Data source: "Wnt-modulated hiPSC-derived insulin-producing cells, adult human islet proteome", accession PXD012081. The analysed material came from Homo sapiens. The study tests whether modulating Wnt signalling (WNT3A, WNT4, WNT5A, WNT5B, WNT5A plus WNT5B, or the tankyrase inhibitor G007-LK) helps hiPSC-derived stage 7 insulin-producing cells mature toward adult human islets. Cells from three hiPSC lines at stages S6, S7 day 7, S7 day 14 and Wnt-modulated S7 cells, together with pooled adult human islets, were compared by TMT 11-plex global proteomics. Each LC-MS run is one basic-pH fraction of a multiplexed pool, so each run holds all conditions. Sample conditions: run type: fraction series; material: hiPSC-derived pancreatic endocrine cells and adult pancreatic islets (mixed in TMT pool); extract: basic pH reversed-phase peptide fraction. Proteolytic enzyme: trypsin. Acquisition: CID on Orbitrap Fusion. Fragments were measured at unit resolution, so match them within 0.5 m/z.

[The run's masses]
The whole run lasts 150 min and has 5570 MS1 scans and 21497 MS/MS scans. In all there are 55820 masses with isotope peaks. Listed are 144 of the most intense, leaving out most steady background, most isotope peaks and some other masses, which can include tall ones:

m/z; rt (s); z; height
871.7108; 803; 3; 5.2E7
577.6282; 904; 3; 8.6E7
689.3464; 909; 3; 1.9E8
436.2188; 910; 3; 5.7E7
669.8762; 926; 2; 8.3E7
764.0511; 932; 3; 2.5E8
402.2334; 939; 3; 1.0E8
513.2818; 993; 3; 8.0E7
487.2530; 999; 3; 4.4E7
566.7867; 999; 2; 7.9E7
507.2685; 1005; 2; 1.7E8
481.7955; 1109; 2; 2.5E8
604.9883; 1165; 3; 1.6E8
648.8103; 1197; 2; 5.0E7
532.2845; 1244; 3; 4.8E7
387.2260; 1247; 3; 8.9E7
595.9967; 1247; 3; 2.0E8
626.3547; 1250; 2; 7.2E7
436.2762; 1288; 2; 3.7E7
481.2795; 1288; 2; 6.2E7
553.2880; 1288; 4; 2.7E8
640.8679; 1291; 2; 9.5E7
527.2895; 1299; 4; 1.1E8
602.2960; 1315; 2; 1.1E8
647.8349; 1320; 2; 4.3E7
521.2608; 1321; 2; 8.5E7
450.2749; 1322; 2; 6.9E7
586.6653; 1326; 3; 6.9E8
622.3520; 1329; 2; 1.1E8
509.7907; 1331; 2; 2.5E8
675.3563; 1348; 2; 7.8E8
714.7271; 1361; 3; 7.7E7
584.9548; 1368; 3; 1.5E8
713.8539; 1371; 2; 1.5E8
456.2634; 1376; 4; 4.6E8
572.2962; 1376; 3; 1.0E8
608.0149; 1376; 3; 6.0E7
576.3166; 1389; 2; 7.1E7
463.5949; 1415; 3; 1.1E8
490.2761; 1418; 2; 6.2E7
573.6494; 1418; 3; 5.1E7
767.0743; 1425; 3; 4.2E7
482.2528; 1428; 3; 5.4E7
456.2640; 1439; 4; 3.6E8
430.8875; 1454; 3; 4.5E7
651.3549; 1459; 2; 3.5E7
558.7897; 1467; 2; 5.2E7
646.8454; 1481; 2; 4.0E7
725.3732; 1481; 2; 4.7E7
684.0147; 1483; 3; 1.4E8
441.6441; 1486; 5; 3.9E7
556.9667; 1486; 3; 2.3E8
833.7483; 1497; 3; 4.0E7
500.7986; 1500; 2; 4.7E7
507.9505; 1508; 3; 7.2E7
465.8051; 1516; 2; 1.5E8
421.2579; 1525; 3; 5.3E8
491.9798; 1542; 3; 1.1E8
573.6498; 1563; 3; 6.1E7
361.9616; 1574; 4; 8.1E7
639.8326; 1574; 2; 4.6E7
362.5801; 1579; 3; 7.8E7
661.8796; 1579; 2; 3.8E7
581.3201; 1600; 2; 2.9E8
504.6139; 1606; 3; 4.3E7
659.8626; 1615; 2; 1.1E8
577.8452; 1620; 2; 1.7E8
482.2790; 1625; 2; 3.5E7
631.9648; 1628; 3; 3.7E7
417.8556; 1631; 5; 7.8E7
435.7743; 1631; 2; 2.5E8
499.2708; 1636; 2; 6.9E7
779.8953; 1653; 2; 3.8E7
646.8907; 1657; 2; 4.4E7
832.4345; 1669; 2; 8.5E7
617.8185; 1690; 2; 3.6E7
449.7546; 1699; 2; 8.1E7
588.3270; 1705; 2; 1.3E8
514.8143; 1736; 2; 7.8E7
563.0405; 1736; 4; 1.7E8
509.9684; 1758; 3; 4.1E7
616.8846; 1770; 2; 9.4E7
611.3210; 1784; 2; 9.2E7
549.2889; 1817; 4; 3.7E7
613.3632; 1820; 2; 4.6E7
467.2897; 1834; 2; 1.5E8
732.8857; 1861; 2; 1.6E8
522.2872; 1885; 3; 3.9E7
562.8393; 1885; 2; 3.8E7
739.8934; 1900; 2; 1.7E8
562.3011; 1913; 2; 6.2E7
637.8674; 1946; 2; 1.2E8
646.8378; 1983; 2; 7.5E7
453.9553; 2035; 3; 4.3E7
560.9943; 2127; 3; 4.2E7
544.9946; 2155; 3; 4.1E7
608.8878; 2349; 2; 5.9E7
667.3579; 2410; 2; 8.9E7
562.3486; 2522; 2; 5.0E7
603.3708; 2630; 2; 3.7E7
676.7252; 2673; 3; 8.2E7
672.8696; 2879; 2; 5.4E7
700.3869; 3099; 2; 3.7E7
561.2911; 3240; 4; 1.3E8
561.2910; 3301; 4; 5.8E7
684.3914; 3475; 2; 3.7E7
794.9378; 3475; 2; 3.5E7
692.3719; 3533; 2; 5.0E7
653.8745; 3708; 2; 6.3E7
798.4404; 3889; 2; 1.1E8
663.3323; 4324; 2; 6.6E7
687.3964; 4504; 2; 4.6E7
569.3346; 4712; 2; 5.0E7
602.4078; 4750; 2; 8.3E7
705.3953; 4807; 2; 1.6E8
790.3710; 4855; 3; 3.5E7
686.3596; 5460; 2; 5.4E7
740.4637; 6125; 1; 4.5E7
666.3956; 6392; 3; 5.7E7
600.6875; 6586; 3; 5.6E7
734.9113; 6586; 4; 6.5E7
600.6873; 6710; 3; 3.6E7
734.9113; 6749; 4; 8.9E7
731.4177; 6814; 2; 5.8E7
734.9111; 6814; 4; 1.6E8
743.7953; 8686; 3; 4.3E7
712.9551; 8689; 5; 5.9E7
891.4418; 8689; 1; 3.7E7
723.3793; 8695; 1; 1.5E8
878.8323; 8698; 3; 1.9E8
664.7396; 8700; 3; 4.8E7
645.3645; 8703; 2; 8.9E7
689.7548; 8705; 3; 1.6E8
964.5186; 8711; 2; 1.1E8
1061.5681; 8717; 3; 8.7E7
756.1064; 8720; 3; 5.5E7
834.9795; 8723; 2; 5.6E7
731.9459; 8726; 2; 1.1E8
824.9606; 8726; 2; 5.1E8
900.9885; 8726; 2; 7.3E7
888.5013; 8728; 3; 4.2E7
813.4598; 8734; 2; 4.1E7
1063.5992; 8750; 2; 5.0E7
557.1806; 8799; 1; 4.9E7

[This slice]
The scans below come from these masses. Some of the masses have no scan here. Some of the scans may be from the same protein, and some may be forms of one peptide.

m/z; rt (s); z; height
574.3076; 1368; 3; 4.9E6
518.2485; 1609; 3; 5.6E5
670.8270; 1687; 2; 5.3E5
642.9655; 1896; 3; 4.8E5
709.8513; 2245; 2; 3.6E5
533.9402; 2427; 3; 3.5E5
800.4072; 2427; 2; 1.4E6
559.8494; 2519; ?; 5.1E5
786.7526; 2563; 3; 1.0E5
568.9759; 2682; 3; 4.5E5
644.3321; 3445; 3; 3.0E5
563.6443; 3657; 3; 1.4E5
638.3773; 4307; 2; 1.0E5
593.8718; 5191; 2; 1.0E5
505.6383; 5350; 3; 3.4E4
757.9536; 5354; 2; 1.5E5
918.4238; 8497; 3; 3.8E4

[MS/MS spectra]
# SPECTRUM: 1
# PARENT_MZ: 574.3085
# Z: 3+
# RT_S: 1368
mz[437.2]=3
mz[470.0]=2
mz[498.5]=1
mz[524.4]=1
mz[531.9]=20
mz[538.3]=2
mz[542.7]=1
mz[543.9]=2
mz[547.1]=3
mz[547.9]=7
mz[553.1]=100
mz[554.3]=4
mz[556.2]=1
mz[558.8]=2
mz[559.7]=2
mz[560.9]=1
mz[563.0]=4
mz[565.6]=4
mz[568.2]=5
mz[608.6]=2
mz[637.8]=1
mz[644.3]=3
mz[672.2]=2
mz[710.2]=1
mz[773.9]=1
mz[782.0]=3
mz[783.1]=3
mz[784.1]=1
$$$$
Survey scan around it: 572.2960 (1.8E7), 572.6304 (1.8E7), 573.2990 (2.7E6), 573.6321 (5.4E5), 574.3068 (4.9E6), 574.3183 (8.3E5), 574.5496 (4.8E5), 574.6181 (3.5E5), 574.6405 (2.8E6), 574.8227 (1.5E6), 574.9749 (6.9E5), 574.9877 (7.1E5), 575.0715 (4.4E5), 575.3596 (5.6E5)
Identified fragments: nothing assigned
Best hit: [TMT6plex]-ARPATVLGAM[Oxidation]EM[Oxidation]GR
Probability correct: 90%
Protein: Aldo-keto reductase family 7 member A3 (AKR7A3, O95154) (or a close relative)

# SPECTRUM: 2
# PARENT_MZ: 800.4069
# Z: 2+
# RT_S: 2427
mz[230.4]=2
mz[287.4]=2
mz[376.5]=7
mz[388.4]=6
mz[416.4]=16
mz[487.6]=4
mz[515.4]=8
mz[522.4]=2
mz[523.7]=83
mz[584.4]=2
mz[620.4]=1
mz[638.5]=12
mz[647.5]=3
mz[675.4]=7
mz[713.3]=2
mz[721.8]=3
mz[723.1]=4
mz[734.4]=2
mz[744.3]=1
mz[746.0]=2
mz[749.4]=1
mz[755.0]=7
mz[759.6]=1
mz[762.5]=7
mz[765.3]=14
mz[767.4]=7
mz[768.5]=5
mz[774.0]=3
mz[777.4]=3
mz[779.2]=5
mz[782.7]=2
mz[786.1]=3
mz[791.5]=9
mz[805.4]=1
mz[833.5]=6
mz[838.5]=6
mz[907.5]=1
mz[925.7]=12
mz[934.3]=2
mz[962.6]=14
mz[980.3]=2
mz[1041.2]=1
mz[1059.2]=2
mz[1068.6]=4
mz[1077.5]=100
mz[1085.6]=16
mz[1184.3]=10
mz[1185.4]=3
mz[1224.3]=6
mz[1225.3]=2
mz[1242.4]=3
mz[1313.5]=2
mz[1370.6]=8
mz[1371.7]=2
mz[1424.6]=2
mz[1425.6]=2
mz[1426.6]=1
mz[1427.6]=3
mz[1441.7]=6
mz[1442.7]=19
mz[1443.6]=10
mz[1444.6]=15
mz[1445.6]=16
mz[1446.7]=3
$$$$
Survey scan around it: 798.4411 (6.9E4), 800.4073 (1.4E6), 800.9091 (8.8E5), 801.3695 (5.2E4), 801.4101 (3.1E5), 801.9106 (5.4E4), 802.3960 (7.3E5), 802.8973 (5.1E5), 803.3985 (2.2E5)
Identified fragments: y1 +K[TMT6plex] = 376.5, y2 +F = 523.7, y3 +D = 638.5, y4 +E = 767.4, y5 +A = 838.5, y6 +S = 925.7, y7 +C[Carbamidomethyl] = 1085.6, b2 +[TMT6plex]-GE = 416.4, b3 +V = 515.4, b4 +C[Carbamidomethyl] = 675.4, b5 +S = 762.5, b6 +A = 833.5, b7 +E = 962.6, b8 +D = 1077.5, y7-NH3 = 1068.6, a2 = 388.4, a3 = 487.6, a4 = 647.5, precursor-H2O 2+ = 791.5
Best hit: [TMT6plex]-GEVC[Carbamidomethyl]SAEDFK[TMT6plex]
Probability correct: 99%
Protein: Acid-sensing ion channel 1 (ASIC1, P78348)

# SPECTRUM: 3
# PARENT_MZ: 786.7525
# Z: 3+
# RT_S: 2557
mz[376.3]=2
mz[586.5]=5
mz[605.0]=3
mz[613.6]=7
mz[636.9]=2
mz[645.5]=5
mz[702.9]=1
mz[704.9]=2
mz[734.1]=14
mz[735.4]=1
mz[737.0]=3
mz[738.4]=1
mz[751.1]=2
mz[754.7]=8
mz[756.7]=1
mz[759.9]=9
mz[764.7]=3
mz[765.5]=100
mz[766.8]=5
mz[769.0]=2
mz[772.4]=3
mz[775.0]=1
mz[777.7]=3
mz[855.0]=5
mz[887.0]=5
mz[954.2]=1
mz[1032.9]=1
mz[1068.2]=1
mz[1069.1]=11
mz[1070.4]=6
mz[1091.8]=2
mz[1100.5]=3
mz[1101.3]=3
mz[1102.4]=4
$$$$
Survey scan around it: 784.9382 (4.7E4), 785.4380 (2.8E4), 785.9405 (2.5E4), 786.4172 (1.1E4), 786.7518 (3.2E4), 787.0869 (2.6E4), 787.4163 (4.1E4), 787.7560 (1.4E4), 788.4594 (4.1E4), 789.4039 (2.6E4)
Identified fragments: y3 +PIK[TMT6plex] = 586.5, y7 2+ = 645.5, b7 = 1069.1, b11 2+ = 887.0
Best hit: [TMT6plex]-NSC[Carbamidomethyl]FSEDQM[Oxidation]AK[TMT6plex]PIK[TMT6plex]
Probability correct: 90%
Protein: Serine/threonine-protein kinase SMG1 (SMG1, Q96Q15)

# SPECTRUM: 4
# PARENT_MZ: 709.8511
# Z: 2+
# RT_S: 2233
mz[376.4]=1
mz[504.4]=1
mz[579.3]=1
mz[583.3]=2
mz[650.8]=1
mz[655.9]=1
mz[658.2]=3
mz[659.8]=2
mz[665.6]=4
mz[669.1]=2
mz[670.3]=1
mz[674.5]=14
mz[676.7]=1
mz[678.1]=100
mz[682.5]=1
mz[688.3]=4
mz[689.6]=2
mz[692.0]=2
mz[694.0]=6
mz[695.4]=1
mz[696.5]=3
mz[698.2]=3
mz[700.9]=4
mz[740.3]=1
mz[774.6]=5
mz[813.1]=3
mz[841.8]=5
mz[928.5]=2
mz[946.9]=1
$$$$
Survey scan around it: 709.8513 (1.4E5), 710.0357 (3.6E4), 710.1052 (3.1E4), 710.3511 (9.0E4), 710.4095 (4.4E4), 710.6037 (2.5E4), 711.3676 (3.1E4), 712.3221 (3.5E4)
Identified fragments: precursor-H2O 2+ = 700.9
Best hit: [TMT6plex]-GYETM[Oxidation]VNFGR
Probability correct: 60%
Protein: Receptor expression-enhancing protein 3 (REEP3, Q6NUK4), if the peptide is right

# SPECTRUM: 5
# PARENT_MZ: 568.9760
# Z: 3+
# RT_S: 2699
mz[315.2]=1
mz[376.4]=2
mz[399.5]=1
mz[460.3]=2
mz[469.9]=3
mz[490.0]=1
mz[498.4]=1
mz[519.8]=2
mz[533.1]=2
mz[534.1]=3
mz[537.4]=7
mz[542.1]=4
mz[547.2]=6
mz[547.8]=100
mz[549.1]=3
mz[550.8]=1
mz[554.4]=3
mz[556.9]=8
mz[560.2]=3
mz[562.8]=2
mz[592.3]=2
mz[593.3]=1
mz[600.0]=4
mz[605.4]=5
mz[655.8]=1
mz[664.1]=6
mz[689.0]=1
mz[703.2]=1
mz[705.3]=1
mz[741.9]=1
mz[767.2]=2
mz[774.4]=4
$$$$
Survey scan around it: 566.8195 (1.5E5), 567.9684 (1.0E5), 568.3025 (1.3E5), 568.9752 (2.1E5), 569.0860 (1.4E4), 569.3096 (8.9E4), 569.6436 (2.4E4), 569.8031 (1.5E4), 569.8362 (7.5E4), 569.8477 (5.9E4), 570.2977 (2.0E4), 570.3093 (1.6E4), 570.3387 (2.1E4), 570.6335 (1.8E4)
Identified fragments: b3 +[TMT6plex]-ARP = 554.4, b7 2+ = 469.9, b9 2+ +GA = 534.1, b11 2+ +ME = 664.1, b3-NH3 = 537.4
Best hit: [TMT6plex]-ARPATVLGAMEM[Oxidation]GR
Probability correct: 55%
Runners-up: [TMT6plex]-ARPATVLGAM[Oxidation]EMGR, 30%
Too few site-determining ions to place the modification firmly.
Protein: Aldo-keto reductase family 7 member A3 (AKR7A3, O95154) (or a close relative)

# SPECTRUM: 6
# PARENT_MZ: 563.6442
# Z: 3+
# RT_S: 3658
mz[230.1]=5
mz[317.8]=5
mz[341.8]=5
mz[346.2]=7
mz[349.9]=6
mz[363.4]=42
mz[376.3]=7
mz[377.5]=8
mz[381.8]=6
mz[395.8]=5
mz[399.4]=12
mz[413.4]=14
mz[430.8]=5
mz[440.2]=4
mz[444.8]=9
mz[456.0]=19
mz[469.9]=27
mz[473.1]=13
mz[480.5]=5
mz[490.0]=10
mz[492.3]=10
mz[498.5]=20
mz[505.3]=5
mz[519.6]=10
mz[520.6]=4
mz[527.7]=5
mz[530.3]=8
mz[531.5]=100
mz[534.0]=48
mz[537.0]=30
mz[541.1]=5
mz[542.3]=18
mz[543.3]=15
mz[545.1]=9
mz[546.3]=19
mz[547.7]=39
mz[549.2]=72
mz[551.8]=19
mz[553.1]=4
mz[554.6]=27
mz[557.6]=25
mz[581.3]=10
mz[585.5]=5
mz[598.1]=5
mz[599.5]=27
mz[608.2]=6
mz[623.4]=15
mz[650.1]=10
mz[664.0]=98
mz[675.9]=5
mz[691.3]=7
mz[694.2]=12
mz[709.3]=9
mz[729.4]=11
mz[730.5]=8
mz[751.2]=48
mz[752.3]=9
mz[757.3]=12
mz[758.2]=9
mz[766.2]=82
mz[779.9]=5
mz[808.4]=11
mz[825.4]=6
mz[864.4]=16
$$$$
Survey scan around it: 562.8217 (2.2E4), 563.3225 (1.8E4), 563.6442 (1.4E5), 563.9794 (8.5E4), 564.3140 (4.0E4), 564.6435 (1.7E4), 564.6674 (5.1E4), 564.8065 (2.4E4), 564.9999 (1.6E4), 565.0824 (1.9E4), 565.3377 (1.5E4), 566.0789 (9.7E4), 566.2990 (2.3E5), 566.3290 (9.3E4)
Identified fragments: y3 +MGR = 363.4, y4 +E = 492.3, y5 +M = 623.4, y6 +A = 694.2, y7 +G = 751.2, y7 2+ = 376.3, y8 +L = 864.4, b3 +[TMT6plex]-ARP = 554.6, b6 2+ +ATV = 413.4, b7 2+ +L = 469.9, b8 2+ +G = 498.5, b9 2+ +A = 534.0, b10 2+ +M = 599.5, b11 2+ +E = 664.0, b12 2+ +M = 729.4, y3-NH3 = 346.2, y7 isotope = 752.3
Best hit: [TMT6plex]-ARPATVLGAMEMGR
Probability correct: 99%
Protein: Aldo-keto reductase family 7 member A3 (AKR7A3, O95154) (or a close relative)

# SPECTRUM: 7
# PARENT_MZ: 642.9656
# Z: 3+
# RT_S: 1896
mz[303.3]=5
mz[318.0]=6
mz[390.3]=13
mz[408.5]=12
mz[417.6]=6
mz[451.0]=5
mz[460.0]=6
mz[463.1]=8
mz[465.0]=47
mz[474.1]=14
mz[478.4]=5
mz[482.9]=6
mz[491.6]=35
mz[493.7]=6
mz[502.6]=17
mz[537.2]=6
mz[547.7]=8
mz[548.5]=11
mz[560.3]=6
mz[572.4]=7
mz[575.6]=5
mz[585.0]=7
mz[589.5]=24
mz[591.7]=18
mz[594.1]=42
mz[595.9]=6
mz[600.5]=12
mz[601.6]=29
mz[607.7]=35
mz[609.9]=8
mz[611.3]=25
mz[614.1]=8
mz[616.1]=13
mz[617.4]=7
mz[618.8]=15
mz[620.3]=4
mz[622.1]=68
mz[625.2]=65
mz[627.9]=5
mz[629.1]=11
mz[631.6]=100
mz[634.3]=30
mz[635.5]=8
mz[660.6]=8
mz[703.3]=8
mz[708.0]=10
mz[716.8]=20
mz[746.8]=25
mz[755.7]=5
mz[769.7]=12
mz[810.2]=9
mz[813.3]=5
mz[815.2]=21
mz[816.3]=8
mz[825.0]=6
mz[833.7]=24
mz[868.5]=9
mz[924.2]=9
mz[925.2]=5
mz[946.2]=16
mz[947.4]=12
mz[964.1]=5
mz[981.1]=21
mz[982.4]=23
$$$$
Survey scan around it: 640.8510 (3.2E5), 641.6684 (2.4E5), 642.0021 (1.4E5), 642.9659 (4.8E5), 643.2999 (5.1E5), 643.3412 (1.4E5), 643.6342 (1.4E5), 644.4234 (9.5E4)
Identified fragments: y2 +QR = 303.3, y3 +S = 390.3, y6 +C[Carbamidomethyl]P[Oxidation]F = 810.2, y8 2+ +GN = 491.6, y10 2+ +SI = 591.7, b4 = 560.3, b5 +G = 617.4, b8 2+ +ESI = 474.1, b9 2+ +G = 502.6, b13 2+ = 769.7, b8-H2O 2+ = 465.0
Best hit: [TMT6plex]-AGSDGESIGNC[Carbamidomethyl]P[Oxidation]FSQR
Probability correct: 60%
Protein: Chloride intracellular channel protein 4 (CLIC4, Q9Y696), if the peptide is right

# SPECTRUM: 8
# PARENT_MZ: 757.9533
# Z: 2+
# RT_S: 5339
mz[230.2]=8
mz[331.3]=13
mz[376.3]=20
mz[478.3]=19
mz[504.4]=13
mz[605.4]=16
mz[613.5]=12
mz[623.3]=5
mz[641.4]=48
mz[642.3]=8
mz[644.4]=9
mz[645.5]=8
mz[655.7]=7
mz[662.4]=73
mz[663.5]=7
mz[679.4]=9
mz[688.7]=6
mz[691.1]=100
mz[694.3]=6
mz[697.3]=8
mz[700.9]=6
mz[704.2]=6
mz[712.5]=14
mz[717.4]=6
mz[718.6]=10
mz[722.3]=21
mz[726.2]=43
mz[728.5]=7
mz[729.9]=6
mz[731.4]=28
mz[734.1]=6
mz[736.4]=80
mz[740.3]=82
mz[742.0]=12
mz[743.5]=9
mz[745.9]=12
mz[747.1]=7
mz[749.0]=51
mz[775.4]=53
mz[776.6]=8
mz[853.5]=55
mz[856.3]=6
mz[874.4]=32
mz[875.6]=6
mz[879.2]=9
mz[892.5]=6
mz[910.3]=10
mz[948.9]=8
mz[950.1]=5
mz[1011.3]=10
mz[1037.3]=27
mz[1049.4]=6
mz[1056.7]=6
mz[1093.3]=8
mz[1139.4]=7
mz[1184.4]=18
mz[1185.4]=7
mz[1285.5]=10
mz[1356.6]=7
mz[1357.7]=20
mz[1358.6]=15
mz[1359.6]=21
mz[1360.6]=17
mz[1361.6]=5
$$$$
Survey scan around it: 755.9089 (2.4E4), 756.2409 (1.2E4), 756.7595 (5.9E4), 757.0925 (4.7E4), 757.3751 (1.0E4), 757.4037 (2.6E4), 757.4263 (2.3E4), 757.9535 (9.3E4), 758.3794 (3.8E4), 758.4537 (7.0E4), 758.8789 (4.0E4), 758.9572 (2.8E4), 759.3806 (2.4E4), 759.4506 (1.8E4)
Identified fragments: y1 +K[TMT6plex] = 376.3, y2 +Q = 504.4, y3 +T = 605.4, y4 +G = 662.4, y5 +I = 775.4, y6 +V = 874.4, b1 +[TMT6plex]-T = 331.3, b2 +F = 478.3, b3 +Y = 641.4, b4 +V = 740.3, b5 +I = 853.5, y4-H2O = 644.4, b3-H2O = 623.3, b4-H2O = 722.3, b6-H2O = 892.5, a3 = 613.5, precursor-H2O 2+ = 749.0, b3 isotope = 642.3, y4 isotope = 663.5, y6 isotope = 875.6
Best hit: [TMT6plex]-TFYVIGTQK[TMT6plex]
Probability correct: 99%
Protein: FERM domain-containing protein 3 (FRMD3, A2A2Y4)

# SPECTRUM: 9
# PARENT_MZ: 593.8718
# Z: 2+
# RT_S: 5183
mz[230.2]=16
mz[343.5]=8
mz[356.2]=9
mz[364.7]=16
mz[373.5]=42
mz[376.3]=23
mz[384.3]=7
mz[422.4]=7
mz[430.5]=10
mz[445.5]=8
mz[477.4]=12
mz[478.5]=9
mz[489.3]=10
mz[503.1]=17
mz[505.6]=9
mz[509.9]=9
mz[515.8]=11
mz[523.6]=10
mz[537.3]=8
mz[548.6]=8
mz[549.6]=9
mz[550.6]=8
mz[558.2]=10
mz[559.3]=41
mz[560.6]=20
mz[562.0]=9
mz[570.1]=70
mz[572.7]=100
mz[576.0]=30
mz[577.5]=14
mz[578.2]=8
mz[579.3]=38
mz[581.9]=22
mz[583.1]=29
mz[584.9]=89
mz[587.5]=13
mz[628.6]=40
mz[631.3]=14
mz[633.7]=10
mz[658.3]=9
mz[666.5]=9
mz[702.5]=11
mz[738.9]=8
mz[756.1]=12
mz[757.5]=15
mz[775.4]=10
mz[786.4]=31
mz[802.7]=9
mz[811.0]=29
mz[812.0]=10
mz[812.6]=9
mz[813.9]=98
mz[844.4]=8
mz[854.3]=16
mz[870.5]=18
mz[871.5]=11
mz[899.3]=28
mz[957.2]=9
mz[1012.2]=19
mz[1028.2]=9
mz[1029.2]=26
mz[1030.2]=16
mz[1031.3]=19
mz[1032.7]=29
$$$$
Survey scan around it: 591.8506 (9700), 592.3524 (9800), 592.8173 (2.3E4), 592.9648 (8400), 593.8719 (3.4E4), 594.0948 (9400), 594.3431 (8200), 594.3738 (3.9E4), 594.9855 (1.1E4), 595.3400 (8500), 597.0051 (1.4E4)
Identified fragments: y5 = 628.6, y6 +E = 757.5, y7 +I = 870.5, b3 +[TMT6plex]-SIE = 559.3, b4 +V = 658.3, b5 +Q = 786.4, b6 +L = 899.3, y3-NH3 = 384.3, precursor-H2O 2+ = 584.9, y7 isotope = 871.5
Best hit: [TMT6plex]-SIEVQLLR
Probability correct: 99%
Protein: Serine/threonine-protein kinase SMG1 (SMG1, Q96Q15)

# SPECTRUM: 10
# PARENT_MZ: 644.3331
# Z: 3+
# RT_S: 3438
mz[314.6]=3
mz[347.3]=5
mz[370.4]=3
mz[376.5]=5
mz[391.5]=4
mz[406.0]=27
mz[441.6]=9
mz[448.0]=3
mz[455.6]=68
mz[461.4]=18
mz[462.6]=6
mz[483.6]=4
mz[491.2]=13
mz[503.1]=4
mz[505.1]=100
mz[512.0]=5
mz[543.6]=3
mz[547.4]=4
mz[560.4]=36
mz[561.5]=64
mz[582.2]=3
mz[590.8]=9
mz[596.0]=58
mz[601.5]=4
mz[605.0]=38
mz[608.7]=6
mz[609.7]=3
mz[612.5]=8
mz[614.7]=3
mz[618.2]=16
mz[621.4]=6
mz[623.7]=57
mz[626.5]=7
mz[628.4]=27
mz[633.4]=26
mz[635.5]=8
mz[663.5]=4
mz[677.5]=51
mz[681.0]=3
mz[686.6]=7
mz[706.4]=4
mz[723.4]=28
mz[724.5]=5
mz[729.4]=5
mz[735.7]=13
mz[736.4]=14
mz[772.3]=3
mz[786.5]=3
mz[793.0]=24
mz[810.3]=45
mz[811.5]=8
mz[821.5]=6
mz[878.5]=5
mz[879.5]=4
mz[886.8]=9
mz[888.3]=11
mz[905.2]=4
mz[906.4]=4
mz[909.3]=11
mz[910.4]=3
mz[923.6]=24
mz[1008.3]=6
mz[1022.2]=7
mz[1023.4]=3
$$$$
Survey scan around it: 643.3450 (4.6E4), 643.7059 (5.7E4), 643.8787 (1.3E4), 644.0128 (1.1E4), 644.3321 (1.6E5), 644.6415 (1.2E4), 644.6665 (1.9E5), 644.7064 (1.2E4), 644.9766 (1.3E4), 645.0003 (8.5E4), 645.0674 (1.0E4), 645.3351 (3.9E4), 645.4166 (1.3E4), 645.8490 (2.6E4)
Identified fragments: y3 +GDR = 347.3, y4 +N = 461.4, y5 +V = 560.4, y6 +Y = 723.4, y8 +LS = 923.6, y9 2+ +V = 512.0, b6 = 909.3, b6 2+ = 455.6, b7 2+ +V = 505.1, b9 2+ +LS = 605.0, b10 2+ +Y = 686.6, b12 2+ +VN = 793.0, b13 2+ +G = 821.5, y6-NH3 = 706.4, b9-H2O 2+ = 596.0, b10-H2O 2+ = 677.5, y7 2+ or b5 2+ = 406.0, y10 2+ or b8 2+ = 561.5, y7 or b5 = 810.3, y4 isotope = 462.6, y6 isotope = 724.5, b6 isotope = 910.4
Best hit: [TMT6plex]-HQDEAVVLSYVNGDR
Probability correct: 99%
Protein: Cation-independent mannose-6-phosphate receptor (IGF2R, P11717)

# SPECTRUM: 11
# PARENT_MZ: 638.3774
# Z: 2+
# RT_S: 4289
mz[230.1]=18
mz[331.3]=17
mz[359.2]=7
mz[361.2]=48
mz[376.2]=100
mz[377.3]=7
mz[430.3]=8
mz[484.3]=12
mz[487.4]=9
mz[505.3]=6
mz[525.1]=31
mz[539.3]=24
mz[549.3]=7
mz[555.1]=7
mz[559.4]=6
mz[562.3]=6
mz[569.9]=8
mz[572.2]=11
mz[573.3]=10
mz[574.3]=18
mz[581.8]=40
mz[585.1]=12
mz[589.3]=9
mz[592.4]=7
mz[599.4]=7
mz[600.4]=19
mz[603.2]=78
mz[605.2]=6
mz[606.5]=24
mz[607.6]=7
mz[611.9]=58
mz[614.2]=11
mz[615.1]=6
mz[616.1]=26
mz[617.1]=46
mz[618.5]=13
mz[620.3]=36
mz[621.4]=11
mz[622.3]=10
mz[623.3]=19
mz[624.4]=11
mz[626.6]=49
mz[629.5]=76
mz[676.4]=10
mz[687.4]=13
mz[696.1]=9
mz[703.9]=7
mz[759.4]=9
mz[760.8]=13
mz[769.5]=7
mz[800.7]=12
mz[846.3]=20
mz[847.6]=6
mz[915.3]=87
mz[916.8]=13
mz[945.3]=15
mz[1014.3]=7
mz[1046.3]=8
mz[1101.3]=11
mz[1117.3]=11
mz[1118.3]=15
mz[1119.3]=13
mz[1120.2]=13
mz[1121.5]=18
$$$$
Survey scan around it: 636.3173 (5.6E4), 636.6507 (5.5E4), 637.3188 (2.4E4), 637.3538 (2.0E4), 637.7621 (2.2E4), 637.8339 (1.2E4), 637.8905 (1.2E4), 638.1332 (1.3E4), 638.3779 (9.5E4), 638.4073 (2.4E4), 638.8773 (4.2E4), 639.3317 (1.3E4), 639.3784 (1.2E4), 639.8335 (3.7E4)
Identified fragments: y3 +VSR = 361.2, y5 +LD = 589.3, y6 +S = 676.4, y8 +GL = 846.3, y9 +V = 945.3, b1 +[TMT6plex]-T = 331.3, b2 +V = 430.3, b3 +G = 487.4, b4 +L = 600.4, b5 +S = 687.4, b6 +L = 800.7, b7 +D = 915.3, b8 +V = 1014.3, y5-NH3 or a4 = 572.2, precursor-H2O 2+ = 629.5
Best hit: [TMT6plex]-TVGLSLDVSR
Probability correct: 99%
Protein: Serine/threonine-protein kinase SMG1 (SMG1, Q96Q15)

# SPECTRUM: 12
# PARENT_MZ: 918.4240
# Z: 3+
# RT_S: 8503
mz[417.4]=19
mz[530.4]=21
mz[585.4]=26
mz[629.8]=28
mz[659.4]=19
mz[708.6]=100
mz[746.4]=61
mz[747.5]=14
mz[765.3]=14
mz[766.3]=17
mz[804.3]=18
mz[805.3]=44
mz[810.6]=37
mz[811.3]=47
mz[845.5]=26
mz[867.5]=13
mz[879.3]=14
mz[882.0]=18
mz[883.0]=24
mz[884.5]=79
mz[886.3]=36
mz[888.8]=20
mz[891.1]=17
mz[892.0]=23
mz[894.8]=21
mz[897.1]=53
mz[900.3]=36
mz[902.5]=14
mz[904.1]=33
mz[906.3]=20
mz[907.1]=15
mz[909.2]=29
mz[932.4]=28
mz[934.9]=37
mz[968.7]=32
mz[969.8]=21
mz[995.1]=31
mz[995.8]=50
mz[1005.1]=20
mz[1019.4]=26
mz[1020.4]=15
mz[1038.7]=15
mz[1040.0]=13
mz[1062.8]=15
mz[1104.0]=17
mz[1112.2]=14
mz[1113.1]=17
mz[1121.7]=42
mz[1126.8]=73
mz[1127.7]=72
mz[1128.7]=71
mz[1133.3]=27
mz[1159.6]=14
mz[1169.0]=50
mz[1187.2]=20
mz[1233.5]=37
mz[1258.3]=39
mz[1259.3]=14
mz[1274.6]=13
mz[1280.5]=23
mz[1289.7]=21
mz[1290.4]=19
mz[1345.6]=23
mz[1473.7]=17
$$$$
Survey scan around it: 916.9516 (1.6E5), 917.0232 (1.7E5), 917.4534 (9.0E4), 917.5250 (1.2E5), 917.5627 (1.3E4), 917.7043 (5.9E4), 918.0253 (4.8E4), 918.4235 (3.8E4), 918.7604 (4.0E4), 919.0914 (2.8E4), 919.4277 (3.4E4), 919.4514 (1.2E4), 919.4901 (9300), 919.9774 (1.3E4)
Identified fragments: y4 = 530.4, y5 +E = 659.4, y6 +S = 746.4, y7 +V = 845.5, y8 +S = 932.4, y9 +S = 1019.4, y10 +N = 1133.3, y11 +F = 1280.5, b7 = 1187.2, b8 +A = 1258.3, b9 +S = 1345.6, b10 +Q = 1473.7, b11 2+ +F = 811.3, b17 2+ = 1112.2, b18 2+ +L = 1169.0, b19 2+ +E = 1233.5, y16-H2O 2+ = 892.0, y6 isotope = 747.5, y9 isotope = 1020.4, b8 isotope = 1259.3
Best hit: [TMT6plex]-C[Carbamidomethyl]QQM[Oxidation]C[Carbamidomethyl]SFASQFNSSVSELELR
Probability correct: 99%
Protein: Serine/threonine-protein kinase SMG1 (SMG1, Q96Q15)

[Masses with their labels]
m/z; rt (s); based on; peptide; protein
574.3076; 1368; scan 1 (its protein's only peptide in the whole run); [TMT6plex]-ARPATVLGAM[Oxidation]EM[Oxidation]GR; AKR7A3 (or a close relative) (rests on one peptide)
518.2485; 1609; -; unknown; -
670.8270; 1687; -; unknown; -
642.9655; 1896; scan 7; [TMT6plex]-AGSDGESIGNC[Carbamidomethyl]P[Oxidation]FSQR (uncertain); CLIC4, if the peptide is right
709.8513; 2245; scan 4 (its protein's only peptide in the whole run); [TMT6plex]-GYETM[Oxidation]VNFGR (uncertain); REEP3, if the peptide is right (rests on one peptide)
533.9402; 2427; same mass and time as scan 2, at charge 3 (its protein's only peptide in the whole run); [TMT6plex]-GEVC[Carbamidomethyl]SAEDFK[TMT6plex]; ASIC1 (rests on one peptide)
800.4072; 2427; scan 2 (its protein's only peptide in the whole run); [TMT6plex]-GEVC[Carbamidomethyl]SAEDFK[TMT6plex]; ASIC1 (rests on one peptide)
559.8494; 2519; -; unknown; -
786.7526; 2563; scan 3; [TMT6plex]-NSC[Carbamidomethyl]FSEDQM[Oxidation]AK[TMT6plex]PIK[TMT6plex]; SMG1
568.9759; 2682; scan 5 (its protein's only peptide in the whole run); [TMT6plex]-ARPATVLGAMEM[Oxidation]GR (site uncertain); AKR7A3 (or a close relative) (rests on one peptide)
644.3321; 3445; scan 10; [TMT6plex]-HQDEAVVLSYVNGDR; IGF2R
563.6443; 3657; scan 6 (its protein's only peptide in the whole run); [TMT6plex]-ARPATVLGAMEMGR; AKR7A3 (or a close relative) (rests on one peptide)
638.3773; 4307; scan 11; [TMT6plex]-TVGLSLDVSR; SMG1
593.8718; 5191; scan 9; [TMT6plex]-SIEVQLLR; SMG1
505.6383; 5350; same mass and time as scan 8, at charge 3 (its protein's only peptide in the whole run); [TMT6plex]-TFYVIGTQK[TMT6plex]; FRMD3 (rests on one peptide)
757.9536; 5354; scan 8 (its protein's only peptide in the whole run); [TMT6plex]-TFYVIGTQK[TMT6plex]; FRMD3 (rests on one peptide)
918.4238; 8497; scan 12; [TMT6plex]-C[Carbamidomethyl]QQM[Oxidation]C[Carbamidomethyl]SFASQFNSSVSELELR; SMG1

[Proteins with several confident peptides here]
- Scans 3, 9, 11 and 12: 4 peptides of Serine/threonine-protein kinase SMG1 (SMG1, Q96Q15). These scans cover residues 1288-1295, 2263-2272, 3070-3083 and 3333-3353 of its 3661 residues.